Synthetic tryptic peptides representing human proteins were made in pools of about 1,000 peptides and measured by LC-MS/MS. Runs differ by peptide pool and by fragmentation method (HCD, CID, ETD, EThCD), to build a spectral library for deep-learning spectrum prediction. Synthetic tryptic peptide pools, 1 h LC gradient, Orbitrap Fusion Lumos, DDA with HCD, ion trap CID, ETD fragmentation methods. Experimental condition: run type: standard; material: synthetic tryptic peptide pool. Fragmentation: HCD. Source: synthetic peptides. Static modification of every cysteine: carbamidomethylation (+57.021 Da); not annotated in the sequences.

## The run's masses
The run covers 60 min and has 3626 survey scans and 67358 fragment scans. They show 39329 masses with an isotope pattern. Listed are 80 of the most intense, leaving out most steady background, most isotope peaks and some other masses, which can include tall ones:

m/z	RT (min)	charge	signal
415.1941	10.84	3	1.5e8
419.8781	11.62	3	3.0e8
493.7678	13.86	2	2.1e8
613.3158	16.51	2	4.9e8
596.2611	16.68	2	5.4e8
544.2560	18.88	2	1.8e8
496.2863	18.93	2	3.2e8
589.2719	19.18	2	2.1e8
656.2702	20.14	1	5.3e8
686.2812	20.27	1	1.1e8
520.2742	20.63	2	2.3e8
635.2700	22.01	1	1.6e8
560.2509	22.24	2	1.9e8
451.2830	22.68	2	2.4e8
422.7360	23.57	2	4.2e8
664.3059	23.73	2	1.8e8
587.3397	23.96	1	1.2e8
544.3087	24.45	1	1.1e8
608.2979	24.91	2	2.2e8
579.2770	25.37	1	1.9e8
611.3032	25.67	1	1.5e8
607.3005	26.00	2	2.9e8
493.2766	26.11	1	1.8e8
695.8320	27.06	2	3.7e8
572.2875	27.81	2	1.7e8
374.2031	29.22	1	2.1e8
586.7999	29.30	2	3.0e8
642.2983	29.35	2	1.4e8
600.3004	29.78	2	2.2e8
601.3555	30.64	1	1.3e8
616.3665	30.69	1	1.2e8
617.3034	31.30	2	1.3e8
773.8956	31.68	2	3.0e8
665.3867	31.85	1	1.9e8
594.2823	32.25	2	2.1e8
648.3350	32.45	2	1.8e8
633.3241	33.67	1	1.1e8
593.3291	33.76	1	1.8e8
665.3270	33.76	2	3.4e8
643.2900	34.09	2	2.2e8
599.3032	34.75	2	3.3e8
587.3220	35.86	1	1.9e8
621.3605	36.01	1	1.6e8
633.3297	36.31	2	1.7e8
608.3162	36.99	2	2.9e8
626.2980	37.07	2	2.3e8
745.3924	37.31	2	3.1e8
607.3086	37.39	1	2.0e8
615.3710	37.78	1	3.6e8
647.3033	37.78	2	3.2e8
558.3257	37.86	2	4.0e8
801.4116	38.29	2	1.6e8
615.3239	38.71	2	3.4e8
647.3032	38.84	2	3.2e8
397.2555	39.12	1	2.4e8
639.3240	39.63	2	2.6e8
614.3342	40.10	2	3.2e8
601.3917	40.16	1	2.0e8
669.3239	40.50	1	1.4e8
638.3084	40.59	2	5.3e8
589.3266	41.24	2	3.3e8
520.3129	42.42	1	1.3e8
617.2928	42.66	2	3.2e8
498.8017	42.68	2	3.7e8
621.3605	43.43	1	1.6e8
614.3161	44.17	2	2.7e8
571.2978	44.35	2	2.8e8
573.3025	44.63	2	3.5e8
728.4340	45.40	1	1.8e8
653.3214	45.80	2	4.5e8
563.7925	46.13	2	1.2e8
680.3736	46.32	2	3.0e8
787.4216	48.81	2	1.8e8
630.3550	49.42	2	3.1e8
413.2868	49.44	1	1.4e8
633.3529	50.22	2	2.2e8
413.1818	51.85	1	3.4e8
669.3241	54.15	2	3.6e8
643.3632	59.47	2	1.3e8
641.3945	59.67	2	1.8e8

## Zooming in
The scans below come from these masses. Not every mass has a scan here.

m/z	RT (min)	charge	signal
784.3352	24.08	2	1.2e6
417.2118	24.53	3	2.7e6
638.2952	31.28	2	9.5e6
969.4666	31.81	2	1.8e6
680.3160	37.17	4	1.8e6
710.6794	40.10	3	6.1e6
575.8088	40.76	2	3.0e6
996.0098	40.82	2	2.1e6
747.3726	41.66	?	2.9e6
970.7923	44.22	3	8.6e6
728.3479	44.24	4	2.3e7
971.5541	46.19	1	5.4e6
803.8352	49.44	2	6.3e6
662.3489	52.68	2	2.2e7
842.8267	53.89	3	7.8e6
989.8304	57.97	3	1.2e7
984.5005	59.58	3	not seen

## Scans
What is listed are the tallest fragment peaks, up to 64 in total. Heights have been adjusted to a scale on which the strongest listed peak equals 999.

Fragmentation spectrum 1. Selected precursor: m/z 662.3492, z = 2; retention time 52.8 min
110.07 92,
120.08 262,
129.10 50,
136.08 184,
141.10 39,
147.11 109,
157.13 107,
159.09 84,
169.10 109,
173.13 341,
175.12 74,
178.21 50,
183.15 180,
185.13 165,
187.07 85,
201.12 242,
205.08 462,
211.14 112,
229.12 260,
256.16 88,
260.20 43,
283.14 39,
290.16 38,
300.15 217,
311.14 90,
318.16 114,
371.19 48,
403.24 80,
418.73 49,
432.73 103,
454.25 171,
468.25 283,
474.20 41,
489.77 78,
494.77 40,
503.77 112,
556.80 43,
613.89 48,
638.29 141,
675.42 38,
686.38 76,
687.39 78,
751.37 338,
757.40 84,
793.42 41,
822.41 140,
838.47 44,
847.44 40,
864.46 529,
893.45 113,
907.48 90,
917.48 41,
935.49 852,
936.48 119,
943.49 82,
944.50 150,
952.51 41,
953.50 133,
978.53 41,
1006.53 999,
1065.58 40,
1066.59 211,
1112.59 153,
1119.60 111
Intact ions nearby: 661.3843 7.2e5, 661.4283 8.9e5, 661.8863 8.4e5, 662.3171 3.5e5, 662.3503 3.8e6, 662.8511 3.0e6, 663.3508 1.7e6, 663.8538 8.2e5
Sequences that fit:
  ASNLHDLLAALDA	99%
Labelled peaks: 110.07 is Imm-H, 157.13 is int(LA-CO), 185.13 is int(LA), 187.07 is y2-H2O+, 201.12 is int(DL-CO), 205.08 is y2+, 229.12 is int(DL), 256.16 is int(LAA), 300.15 is y3-H2O+, 311.14 is b6-NH3++, 318.16 is y3+, 371.19 is y4-H2O+, 432.73 is b8++, 468.25 is b9++, 494.77 is b10-H2O++, 503.77 is b10++, 638.29 is b6+, 751.37 is b7+, 864.46 is b8+, 917.48 is b9-H2O+, 935.49 is b9+, 936.48 is b9+ isotope, 978.53 is a10+, 1006.53 is b10+, 1119.60 is b11+

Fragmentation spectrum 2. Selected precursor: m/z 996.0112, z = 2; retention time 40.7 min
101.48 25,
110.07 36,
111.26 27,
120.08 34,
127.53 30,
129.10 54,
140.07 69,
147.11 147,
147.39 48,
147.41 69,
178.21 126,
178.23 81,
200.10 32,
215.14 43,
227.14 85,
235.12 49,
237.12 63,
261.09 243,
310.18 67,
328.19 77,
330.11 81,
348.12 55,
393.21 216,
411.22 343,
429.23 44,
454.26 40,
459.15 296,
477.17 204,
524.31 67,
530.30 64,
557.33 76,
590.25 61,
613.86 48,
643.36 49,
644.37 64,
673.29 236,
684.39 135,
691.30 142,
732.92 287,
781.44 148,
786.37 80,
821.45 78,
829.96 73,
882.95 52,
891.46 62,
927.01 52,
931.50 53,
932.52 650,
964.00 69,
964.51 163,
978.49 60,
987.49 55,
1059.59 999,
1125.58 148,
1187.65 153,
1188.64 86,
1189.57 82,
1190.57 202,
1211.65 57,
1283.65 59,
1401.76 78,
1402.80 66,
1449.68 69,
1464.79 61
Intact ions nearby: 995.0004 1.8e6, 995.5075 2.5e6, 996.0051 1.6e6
Sequences that fit:
  EMSEITLQPPAAVSFSRK	90%
Labelled peaks: 120.08 is Imm-F, 129.10 is y1-H2O+, 147.11 is y1+, 261.09 is b2+, 330.11 is b3-H2O+, 348.12 is b3+, 459.15 is b4-H2O+, 477.17 is b4+, 530.30 is y10++, 590.25 is b5+, 673.29 is b6-H2O+, 691.30 is b6+, 786.37 is b7-H2O+, 931.50 is y17++, 987.49 is prec-NH3++, 1059.59 is y10+, 1187.65 is y11+, 1188.64 is y11+ isotope, 1401.76 is y13+

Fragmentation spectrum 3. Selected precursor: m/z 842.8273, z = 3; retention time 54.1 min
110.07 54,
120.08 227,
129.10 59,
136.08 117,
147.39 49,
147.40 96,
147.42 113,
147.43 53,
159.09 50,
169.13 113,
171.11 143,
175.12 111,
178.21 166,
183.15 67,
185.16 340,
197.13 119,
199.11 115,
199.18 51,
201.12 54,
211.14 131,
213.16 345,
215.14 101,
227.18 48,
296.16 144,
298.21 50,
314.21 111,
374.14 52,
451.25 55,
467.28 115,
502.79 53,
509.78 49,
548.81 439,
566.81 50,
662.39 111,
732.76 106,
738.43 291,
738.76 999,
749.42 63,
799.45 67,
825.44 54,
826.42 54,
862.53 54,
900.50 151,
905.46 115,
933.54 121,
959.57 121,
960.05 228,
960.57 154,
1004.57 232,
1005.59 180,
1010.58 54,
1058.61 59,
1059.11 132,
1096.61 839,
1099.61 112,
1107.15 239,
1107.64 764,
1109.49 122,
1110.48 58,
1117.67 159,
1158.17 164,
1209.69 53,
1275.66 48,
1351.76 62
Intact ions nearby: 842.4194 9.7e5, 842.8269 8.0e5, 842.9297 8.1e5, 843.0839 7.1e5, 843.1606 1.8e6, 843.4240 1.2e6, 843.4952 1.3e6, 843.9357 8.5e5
Sequences that fit:
  VITPPTPISVGLAAIPVTHSLSLSR	99%
Labelled peaks: 110.07 is Imm-H, 175.12 is y1+, 185.16 is a2+, 213.16 is b2+, 296.16 is int(TPP), 314.21 is b3+, 548.81 is y10++, 662.39 is y6+, 738.43 is y22+++, 799.45 is y7+, 900.50 is y8+, 959.57 is y19++, 960.05 is y19++ isotope, 960.57 is y19++ 2nd isotope, 1005.59 is b10+, 1058.61 is y21++, 1059.11 is y21++ isotope, 1096.61 is y10+, 1107.15 is y22++, 1209.69 is y11+, 1351.76 is y13+

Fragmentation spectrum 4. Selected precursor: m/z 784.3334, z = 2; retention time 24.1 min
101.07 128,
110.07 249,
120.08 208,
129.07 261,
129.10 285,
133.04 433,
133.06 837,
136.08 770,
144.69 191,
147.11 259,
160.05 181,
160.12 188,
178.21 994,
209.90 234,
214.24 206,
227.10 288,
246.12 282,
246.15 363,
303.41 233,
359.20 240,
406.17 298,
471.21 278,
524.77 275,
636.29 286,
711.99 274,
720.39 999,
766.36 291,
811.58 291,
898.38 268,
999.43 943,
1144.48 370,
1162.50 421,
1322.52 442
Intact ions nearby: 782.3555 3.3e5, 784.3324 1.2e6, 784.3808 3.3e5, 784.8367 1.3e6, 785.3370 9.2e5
Sequences that fit:
  GSLCQSHQTYCLN	90%
Labelled peaks: 101.07 is Imm-Q, 110.07 is Imm-H, 133.04 is Imm-C(cam), 133.06 is y1+, 136.08 is Imm-Y, 246.15 is y2+, 406.17 is y3+, 898.38 is b8+, 999.43 is b9+, 1144.48 is b10-H2O+, 1162.50 is b10+, 1322.52 is b11+

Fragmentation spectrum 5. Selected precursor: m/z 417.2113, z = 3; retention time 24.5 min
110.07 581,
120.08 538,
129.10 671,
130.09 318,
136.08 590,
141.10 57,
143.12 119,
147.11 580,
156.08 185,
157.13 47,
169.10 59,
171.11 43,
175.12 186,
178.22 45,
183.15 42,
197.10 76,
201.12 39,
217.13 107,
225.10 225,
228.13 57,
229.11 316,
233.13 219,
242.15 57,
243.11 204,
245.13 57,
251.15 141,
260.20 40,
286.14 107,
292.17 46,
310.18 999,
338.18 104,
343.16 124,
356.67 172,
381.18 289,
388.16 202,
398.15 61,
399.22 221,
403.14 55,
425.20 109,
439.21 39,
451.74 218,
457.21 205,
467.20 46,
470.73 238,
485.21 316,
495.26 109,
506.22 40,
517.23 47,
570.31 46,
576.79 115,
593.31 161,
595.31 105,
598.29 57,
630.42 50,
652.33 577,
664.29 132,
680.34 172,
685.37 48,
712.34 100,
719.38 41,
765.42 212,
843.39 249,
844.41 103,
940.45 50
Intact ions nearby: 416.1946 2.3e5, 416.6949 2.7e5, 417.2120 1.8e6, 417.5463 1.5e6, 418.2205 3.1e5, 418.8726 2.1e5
Sequences that fit:
  PYSHLGGIDYK	99%
Labelled peaks: 110.07 is Imm-H, 129.10 is y1-H2O+, 130.09 is y1-NH3+, 136.08 is Imm-Y, 143.12 is int(LG-CO), 147.11 is y1+, 171.11 is int(LG), 197.10 is int(SH-CO), 225.10 is int(SH), 228.13 is int(LGG), 233.13 is a2+, 243.11 is b4++, 251.15 is int(HL), 286.14 is int(GID), 292.17 is y2-H2O+, 310.18 is y2+, 338.18 is int(SHL), 343.16 is int(GGID), 356.67 is b7++, 388.16 is int(YSH), 425.20 is y3+, 451.74 is y8++, 457.21 is a4+, 467.20 is b4-H2O+, 470.73 is b9++, 485.21 is b4+, 495.26 is y9++, 576.79 is y10++, 595.31 is y5+, 598.29 is b5+, 652.33 is y6+, 712.34 is b7+, 765.42 is y7+, 940.45 is b9+

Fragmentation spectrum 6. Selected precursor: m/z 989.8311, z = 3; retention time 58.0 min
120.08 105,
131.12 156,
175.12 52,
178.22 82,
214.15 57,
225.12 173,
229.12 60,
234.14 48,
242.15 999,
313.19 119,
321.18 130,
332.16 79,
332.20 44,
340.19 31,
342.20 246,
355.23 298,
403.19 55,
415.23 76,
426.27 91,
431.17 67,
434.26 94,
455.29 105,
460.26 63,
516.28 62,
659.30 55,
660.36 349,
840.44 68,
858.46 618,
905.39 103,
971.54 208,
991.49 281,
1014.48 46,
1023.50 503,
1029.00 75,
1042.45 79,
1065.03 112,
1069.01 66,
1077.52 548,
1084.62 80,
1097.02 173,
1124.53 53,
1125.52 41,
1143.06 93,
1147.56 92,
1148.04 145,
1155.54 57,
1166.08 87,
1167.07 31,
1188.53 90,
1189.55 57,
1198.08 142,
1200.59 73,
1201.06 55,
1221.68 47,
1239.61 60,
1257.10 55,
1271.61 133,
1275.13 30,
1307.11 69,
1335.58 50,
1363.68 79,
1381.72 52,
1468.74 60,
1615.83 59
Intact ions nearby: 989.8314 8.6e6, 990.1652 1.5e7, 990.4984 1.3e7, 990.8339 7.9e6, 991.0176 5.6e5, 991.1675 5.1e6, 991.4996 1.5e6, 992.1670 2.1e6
Sequences that fit:
  IQLAFTTFPWM(ox)FSCHLLPTPELSSK	99%
Labelled peaks: 120.08 is Imm-F, 214.15 is a2+, 225.12 is b2-NH3+, 234.14 is y2+, 242.15 is b2+, 313.19 is int(QLA), 321.18 is y3+, 332.20 is int(LAF), 340.19 is int(PEL), 355.23 is b3+, 426.27 is b4+, 431.17 is int(PWM(ox)), 434.26 is y4+, 460.26 is int(QLAF), 660.36 is y6+, 840.44 is y8-H2O+, 858.46 is y8+, 971.54 is y9+, 991.49 is y17-CH4SO++, 1014.48 is y17-H2O++, 1023.50 is y17++, 1065.03 is y18-CH4SO++, 1084.62 is y10+, 1097.02 is y18++, 1147.56 is y19++, 1148.04 is y19++ isotope, 1166.08 is y20-CH4SO++, 1189.55 is y20-NH3++, 1198.08 is y20++, 1221.68 is y11+, 1239.61 is y21-CH4SO++, 1271.61 is y21++, 1275.13 is y22-CH4SO++, 1307.11 is y22++, 1363.68 is y23++, 1381.72 is y12+, 1468.74 is y13+, 1615.83 is y14+

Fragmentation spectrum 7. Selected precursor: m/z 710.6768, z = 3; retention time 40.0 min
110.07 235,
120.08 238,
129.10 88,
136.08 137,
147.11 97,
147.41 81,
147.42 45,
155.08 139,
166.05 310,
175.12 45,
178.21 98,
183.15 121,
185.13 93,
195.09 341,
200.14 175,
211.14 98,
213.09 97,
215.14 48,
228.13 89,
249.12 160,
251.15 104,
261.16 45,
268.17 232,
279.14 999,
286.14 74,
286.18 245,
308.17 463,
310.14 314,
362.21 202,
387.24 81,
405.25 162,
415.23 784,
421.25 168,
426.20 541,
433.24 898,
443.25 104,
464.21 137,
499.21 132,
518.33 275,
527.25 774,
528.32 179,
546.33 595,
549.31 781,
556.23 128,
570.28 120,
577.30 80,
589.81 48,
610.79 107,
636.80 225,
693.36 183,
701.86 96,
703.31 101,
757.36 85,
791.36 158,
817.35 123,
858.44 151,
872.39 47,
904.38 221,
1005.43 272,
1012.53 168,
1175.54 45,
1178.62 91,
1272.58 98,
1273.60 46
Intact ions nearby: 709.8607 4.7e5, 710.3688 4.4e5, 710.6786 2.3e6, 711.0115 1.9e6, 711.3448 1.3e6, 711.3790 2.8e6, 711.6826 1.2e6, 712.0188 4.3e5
Sequences that fit:
  GHLLQPPDPGLTSNFGHLDD	99%
Labelled peaks: 110.07 is Imm-H, 120.08 is Imm-F, 195.09 is b2+, 268.17 is int(PGL), 308.17 is b3+, 310.14 is int(PPD), 421.25 is b4+, 464.21 is int(PPDPG), 499.21 is y4+, 549.31 is b5+, 556.23 is y5+, 577.30 is int(PPDPGL), 636.80 is y12++, 703.31 is y6+, 791.36 is y15++, 817.35 is y7+, 858.44 is b8+, 904.38 is y8+, 1005.43 is y9+, 1012.53 is b10+, 1175.54 is y11+, 1272.58 is y12+, 1273.60 is y12+ isotope

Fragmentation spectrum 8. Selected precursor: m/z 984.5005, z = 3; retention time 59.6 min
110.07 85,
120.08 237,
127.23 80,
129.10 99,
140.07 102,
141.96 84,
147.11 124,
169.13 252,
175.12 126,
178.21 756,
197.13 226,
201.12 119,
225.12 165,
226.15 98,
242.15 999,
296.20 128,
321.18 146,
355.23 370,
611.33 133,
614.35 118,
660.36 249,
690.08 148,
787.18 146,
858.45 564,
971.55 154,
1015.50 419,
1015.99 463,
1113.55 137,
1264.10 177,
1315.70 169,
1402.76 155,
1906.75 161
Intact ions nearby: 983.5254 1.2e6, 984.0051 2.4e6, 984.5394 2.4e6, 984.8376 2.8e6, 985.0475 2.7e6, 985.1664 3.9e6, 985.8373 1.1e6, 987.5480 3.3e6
Compared with scan 6, this peptide measures about 15.99 Da lighter. Recurring here: that scan's b2+, b3+, y3+, y6+, y8+ and y9+. Shifted by that mass, divided by the ion's charge: scan 6's y17++ to 1015.50.
Sequences that fit:
  IQLAFTTFPWMFSCHLLPTPELSSK	90%
Labelled peaks: 110.07 is Imm-H, 120.08 is Imm-F, 129.10 is y1-H2O+, 147.11 is y1+, 201.12 is int(LS), 225.12 is b2-NH3+, 242.15 is b2+, 321.18 is y3+, 355.23 is b3+, 611.33 is y11++, 660.36 is y6+, 858.45 is y8+, 971.55 is y9+, 1015.50 is y17++, 1015.99 is y17++ isotope

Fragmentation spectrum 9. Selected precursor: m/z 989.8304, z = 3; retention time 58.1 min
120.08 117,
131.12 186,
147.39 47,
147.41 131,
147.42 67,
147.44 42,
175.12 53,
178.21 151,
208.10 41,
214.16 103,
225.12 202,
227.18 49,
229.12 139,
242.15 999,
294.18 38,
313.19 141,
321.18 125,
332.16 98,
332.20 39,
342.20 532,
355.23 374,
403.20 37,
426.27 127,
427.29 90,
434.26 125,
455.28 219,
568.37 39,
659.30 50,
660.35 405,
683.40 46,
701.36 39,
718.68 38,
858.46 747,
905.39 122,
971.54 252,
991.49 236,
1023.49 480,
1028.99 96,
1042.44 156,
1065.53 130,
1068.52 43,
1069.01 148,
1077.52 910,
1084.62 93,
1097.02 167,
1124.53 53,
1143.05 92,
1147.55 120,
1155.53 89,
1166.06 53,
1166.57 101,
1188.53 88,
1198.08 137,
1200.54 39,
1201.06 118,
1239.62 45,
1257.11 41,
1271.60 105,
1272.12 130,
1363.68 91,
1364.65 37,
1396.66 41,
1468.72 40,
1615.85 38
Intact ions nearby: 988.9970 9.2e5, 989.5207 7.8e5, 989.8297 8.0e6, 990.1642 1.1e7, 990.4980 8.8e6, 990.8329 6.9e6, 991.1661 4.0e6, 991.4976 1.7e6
The same precursor as scan 6 and at about the same time. The peaks in common include scan 6's y9+, y10+, y17++, y18++, y19++, y20++, y21++ and y23++.
Sequences that fit:
  IQLAFTTFPWM(ox)FSCHLLPTPELSSK	99%
Labelled peaks: 120.08 is Imm-F, 214.16 is a2+, 225.12 is b2-NH3+, 227.18 is int(LL), 242.15 is b2+, 313.19 is int(QLA), 321.18 is y3+, 332.20 is int(LAF), 355.23 is b3+, 426.27 is b4+, 434.26 is y4+, 660.35 is y6+, 858.46 is y8+, 971.54 is y9+, 991.49 is y17-CH4SO++, 1023.49 is y17++, 1084.62 is y10+, 1097.02 is y18++, 1147.55 is y19++, 1198.08 is y20++, 1239.62 is y21-CH4SO++, 1271.60 is y21++, 1272.12 is y21++ isotope, 1363.68 is y23++

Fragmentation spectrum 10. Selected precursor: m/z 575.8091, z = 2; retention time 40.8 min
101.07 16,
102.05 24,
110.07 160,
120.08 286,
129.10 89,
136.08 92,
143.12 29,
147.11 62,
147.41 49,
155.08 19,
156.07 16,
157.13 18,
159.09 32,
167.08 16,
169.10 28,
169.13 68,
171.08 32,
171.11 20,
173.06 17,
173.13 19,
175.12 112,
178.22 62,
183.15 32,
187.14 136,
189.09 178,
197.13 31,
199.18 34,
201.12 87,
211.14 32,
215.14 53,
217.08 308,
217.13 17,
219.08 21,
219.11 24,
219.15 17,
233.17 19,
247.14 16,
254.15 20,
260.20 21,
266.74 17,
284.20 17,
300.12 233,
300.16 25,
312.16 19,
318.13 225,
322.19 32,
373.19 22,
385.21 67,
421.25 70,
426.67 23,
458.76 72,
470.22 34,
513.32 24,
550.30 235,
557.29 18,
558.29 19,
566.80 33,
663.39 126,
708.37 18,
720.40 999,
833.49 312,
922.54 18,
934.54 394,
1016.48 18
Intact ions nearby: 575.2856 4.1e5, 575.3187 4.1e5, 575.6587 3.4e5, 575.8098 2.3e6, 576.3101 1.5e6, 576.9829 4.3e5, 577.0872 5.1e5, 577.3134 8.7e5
Sequences that fit:
  SETLGIEVFR	99%
Labelled peaks: 102.05 is Imm-E, 120.08 is Imm-F, 143.12 is int(LG-CO), 171.11 is int(LG), 175.12 is y1+, 187.14 is int(TL-CO), 189.09 is a2+, 197.13 is int(TL-H2O), 215.14 is int(TL), 217.08 is b2+, 219.15 is int(VF-CO), 247.14 is int(VF), 284.20 is int(LGI), 300.12 is b3-H2O+, 300.16 is int(GIE), 318.13 is b3+, 322.19 is y2+, 421.25 is y3+, 458.76 is y8-H2O++, 470.22 is b5-H2O+, 550.30 is y4+, 566.80 is prec-H2O++, 663.39 is y5+, 720.40 is y6+, 833.49 is y7+, 934.54 is y8+

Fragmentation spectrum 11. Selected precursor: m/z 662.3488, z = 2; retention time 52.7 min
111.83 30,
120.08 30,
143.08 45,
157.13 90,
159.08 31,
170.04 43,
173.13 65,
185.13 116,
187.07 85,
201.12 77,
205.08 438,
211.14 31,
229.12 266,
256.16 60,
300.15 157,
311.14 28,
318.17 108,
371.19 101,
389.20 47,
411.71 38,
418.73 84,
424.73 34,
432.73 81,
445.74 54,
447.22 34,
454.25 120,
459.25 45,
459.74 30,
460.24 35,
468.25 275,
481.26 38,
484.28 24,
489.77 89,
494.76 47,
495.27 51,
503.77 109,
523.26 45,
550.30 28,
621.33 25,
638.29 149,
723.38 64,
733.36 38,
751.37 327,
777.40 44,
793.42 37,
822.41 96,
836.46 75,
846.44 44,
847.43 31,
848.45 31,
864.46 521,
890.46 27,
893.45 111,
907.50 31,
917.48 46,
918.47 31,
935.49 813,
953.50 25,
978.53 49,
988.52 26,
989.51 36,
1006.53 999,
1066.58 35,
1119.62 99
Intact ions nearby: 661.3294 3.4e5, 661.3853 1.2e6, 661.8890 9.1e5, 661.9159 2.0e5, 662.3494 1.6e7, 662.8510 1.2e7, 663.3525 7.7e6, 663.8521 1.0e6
The same precursor as scan 1 and at about the same time. Recurring here: that scan's b8++, b9+, b9++, b10+, b10++, b11+, y2+ and y3+.
Sequences that fit:
  ASNLHDLLAALDA	99%
Labelled peaks: 143.08 is int(AA), 157.13 is int(LA-CO), 159.08 is b2+, 185.13 is int(LA), 187.07 is y2-H2O+, 201.12 is int(DL-CO), 205.08 is y2+, 229.12 is int(DL), 256.16 is int(LAA), 300.15 is y3-H2O+, 311.14 is b6-NH3++, 318.17 is y3+, 371.19 is y4-H2O+, 389.20 is y4+, 432.73 is b8++, 459.25 is b9-H2O++, 459.74 is b9-NH3++, 460.24 is y5+, 468.25 is b9++, 494.76 is b10-H2O++, 495.27 is a5+, 503.77 is b10++, 523.26 is b5+, 638.29 is b6+, 723.38 is a7+, 733.36 is b7-H2O+, 751.37 is b7+, 836.46 is a8+, 846.44 is b8-H2O+, 847.43 is b8-NH3+, 864.46 is b8+, 907.50 is a9+, 917.48 is b9-H2O+, 918.47 is b9-NH3+, 935.49 is b9+, 978.53 is a10+, 988.52 is b10-H2O+, 989.51 is b10-NH3+, 1006.53 is b10+, 1119.62 is b11+

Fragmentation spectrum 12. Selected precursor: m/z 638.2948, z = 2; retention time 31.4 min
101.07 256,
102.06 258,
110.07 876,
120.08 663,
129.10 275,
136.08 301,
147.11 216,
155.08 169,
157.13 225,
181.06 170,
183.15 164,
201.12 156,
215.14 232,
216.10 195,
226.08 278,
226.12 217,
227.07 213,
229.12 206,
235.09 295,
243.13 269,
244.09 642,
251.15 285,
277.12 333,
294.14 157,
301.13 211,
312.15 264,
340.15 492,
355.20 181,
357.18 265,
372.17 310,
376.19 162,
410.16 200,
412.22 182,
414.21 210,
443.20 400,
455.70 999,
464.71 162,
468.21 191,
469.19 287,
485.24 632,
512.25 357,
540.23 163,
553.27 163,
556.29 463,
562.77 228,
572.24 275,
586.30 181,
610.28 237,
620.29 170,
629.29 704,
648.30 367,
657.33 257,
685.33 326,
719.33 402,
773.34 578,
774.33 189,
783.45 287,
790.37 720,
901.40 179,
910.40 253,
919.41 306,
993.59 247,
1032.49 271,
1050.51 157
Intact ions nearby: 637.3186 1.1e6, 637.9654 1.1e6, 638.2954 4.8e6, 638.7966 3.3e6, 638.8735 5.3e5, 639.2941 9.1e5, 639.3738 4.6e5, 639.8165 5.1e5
Sequences that fit:
  QDLEAAYHITD	99%
Labelled peaks: 101.07 is a1+, 102.06 is Imm-E, 110.07 is Imm-H, 136.08 is Imm-Y, 201.12 is int(DL-CO), 215.14 is int(IT), 216.10 is a2+, 226.08 is b2-H2O+, 227.07 is b2-NH3+, 229.12 is int(DL), 235.09 is y2+, 243.13 is int(LE), 244.09 is b2+, 251.15 is int(HI), 301.13 is int(YH), 340.15 is b3-NH3+, 357.18 is b3+, 372.17 is int(AYH), 414.21 is int(YHI), 443.20 is int(AAYH), 455.70 is b8-H2O++, 464.71 is b8++, 468.21 is b4-H2O+, 469.19 is b4-NH3+, 485.24 is y4+, 512.25 is b9-H2O++, 540.23 is b5-NH3+, 562.77 is b10-H2O++, 610.28 is b6-H2O+, 629.29 is prec-H2O++, 648.30 is y5+, 719.33 is y6+, 773.34 is b7-H2O+, 774.33 is b7-NH3+, 790.37 is y7+, 901.40 is y8-H2O+, 910.40 is b8-H2O+, 919.41 is y8+, 1032.49 is y9+

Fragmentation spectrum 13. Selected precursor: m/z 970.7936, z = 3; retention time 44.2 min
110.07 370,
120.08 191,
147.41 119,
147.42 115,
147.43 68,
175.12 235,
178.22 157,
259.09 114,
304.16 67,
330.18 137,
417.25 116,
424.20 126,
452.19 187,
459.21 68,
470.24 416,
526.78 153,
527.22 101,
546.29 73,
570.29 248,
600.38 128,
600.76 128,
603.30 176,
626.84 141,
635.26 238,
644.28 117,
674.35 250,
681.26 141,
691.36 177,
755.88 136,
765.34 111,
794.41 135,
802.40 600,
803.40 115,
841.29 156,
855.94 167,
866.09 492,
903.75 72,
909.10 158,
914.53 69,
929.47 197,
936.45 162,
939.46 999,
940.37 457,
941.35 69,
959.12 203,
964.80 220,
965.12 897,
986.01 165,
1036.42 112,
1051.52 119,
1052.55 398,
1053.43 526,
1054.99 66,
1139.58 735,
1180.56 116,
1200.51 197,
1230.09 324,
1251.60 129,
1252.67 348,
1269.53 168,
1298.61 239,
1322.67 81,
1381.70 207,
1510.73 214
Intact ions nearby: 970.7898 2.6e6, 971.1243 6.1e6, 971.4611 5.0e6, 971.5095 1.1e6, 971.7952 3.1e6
Sequences that fit:
  NAEHNDCVIFSLEELSLHQQEIER	99%
Labelled peaks: 110.07 is Imm-H, 120.08 is Imm-F, 175.12 is y1+, 259.09 is int(EE), 304.16 is y2+, 417.25 is y3+, 424.20 is a4+, 452.19 is b4+, 459.21 is int(SLEE), 470.24 is y7++, 526.78 is y8++, 527.22 is b9++, 546.29 is y4+, 570.29 is y9++, 600.76 is b10++, 626.84 is y10++, 635.26 is b11-H2O++, 644.28 is b11++, 674.35 is y5+, 681.26 is b6+, 691.36 is y11++, 755.88 is y12++, 765.34 is b13++, 802.40 is y6+, 803.40 is y6+ isotope, 841.29 is b7+, 855.94 is y14++, 866.09 is y21+++, 909.10 is y22+++, 929.47 is y15++, 939.46 is y7+, 940.37 is b8+, 964.80 is prec-H2O+++, 965.12 is prec-NH3+++, 986.01 is y16++, 1036.42 is b9-NH3+, 1052.55 is y8+, 1053.43 is b9+, 1054.99 is b18++, 1139.58 is y9+, 1200.51 is b10+, 1230.09 is y20++, 1252.67 is y10+, 1269.53 is b11-H2O+, 1298.61 is y21++, 1381.70 is y11+, 1510.73 is y12+

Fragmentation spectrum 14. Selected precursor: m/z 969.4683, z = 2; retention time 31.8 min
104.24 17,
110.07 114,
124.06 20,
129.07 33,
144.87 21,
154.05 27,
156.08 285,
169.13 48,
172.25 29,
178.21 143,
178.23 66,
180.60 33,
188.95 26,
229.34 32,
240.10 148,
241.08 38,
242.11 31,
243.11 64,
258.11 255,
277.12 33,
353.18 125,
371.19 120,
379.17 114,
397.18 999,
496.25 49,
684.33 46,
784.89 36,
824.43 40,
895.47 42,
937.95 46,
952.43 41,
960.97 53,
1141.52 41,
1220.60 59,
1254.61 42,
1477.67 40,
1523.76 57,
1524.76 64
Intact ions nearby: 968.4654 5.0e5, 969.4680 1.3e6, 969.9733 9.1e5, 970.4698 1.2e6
Sequences that fit:
  EQIFEASQAHLSTVPGSH	99%
Labelled peaks: 110.07 is Imm-H, 156.08 is y1+, 240.10 is b2-H2O+, 241.08 is b2-NH3+, 242.11 is int(PGS), 243.11 is y2+, 258.11 is b2+, 277.12 is int(FE), 353.18 is b3-H2O+, 371.19 is b3+, 379.17 is y4-H2O+, 397.18 is y4+, 496.25 is y5+, 684.33 is y7+, 960.97 is prec-NH3++, 1141.52 is b10+, 1220.60 is y12+, 1254.61 is b11+, 1523.76 is b14-H2O+, 1524.76 is b14-H2O+ isotope

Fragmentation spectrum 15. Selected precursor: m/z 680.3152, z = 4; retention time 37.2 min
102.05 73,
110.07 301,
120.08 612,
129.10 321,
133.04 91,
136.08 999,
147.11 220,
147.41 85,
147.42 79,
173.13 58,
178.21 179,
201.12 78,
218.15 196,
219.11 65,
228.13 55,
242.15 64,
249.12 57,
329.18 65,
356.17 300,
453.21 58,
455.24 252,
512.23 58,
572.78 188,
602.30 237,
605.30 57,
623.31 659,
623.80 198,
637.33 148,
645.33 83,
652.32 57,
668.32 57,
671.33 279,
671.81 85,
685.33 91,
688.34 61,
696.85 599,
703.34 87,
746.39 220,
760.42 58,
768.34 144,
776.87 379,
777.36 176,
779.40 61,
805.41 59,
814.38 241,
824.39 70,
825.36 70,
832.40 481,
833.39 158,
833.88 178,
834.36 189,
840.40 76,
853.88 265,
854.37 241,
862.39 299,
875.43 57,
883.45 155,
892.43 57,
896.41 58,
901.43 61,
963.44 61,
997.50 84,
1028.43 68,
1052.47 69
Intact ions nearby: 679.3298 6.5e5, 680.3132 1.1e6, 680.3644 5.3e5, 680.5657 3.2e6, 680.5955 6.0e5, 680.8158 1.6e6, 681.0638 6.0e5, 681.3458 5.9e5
Sequences that fit:
  FAHVFTEYGNCFTFNHGETLQAK	99%
Labelled peaks: 102.05 is Imm-E, 110.07 is Imm-H, 120.08 is Imm-F, 129.10 is y1-H2O+, 133.04 is Imm-C(cam), 136.08 is Imm-Y, 147.11 is y1+, 201.12 is y2-NH3+, 218.15 is y2+, 219.11 is b2+, 242.15 is int(LQ), 249.12 is int(FT), 329.18 is y3-NH3+, 356.17 is b3+, 455.24 is b4+, 572.78 is y10++, 602.30 is b5+, 623.31 is y11++, 685.33 is b6-H2O+, 688.34 is y12-NH3++, 696.85 is y12++, 703.34 is b6+, 746.39 is y7+, 768.34 is y13-NH3++, 776.87 is y13++, 777.36 is y13++ isotope, 814.38 is b7-H2O+, 825.36 is y14-NH3++, 832.40 is b7+, 833.39 is b7+ isotope, 833.88 is y14++, 834.36 is b21+++, 853.88 is y15-NH3++, 862.39 is y15++, 883.45 is y8+, 997.50 is y9+, 1052.47 is b9+

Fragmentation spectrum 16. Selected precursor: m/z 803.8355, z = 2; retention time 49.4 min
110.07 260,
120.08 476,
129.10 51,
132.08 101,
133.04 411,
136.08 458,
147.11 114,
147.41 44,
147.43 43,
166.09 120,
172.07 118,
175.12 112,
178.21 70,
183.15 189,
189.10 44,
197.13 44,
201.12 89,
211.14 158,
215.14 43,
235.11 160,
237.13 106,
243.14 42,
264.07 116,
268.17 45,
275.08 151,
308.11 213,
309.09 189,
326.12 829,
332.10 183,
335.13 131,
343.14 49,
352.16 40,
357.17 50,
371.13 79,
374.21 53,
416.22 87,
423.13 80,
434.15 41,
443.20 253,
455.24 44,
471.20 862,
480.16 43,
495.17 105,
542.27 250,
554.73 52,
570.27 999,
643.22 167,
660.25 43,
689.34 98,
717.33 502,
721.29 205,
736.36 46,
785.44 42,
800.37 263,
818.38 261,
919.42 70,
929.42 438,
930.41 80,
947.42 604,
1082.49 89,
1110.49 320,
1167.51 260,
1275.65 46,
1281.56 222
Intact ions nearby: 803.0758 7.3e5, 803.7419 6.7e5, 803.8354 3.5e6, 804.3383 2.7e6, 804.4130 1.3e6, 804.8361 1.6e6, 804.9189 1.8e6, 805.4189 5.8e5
Sequences that fit:
  DFAHVFTEYGNCF	99%
Labelled peaks: 110.07 is Imm-H, 120.08 is Imm-F, 133.04 is Imm-C(cam), 136.08 is Imm-Y, 166.09 is y1+, 172.07 is int(GN), 235.11 is a2+, 237.13 is int(HV), 275.08 is int(NC), 308.11 is y2-H2O+, 326.12 is y2+, 332.10 is int(GNC), 335.13 is int(YGN), 423.13 is y3-NH3+, 443.20 is a4+, 455.24 is int(FAHV), 471.20 is b4+, 495.17 is int(YGNC), 542.27 is a5+, 570.27 is b5+, 643.22 is y5-NH3+, 660.25 is y5+, 689.34 is a6+, 717.33 is b6+, 721.29 is b12++, 800.37 is b7-H2O+, 818.38 is b7+, 919.42 is a8+, 929.42 is b8-H2O+, 930.41 is b8-H2O+ isotope, 947.42 is b8+, 1082.49 is a9+, 1110.49 is b9+, 1167.51 is b10+, 1281.56 is b11+

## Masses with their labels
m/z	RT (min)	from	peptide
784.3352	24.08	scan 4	GSLCQSHQTYCLN
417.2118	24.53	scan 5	PYSHLGGIDYK
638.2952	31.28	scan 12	QDLEAAYHITD
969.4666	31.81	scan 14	EQIFEASQAHLSTVPGSH
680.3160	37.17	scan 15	FAHVFTEYGNCFTFNHGETLQAK
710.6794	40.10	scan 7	GHLLQPPDPGLTSNFGHLDD
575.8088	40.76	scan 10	SETLGIEVFR
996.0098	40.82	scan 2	EMSEITLQPPAAVSFSRK
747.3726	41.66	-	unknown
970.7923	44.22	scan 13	NAEHNDCVIFSLEELSLHQQEIER
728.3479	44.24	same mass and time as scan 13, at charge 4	NAEHNDCVIFSLEELSLHQQEIER
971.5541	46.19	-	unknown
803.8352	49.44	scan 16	DFAHVFTEYGNCF
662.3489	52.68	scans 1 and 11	ASNLHDLLAALDA
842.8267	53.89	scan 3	VITPPTPISVGLAAIPVTHSLSLSR
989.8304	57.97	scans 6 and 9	IQLAFTTFPWM(ox)FSCHLLPTPELSSK
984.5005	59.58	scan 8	IQLAFTTFPWMFSCHLLPTPELSSK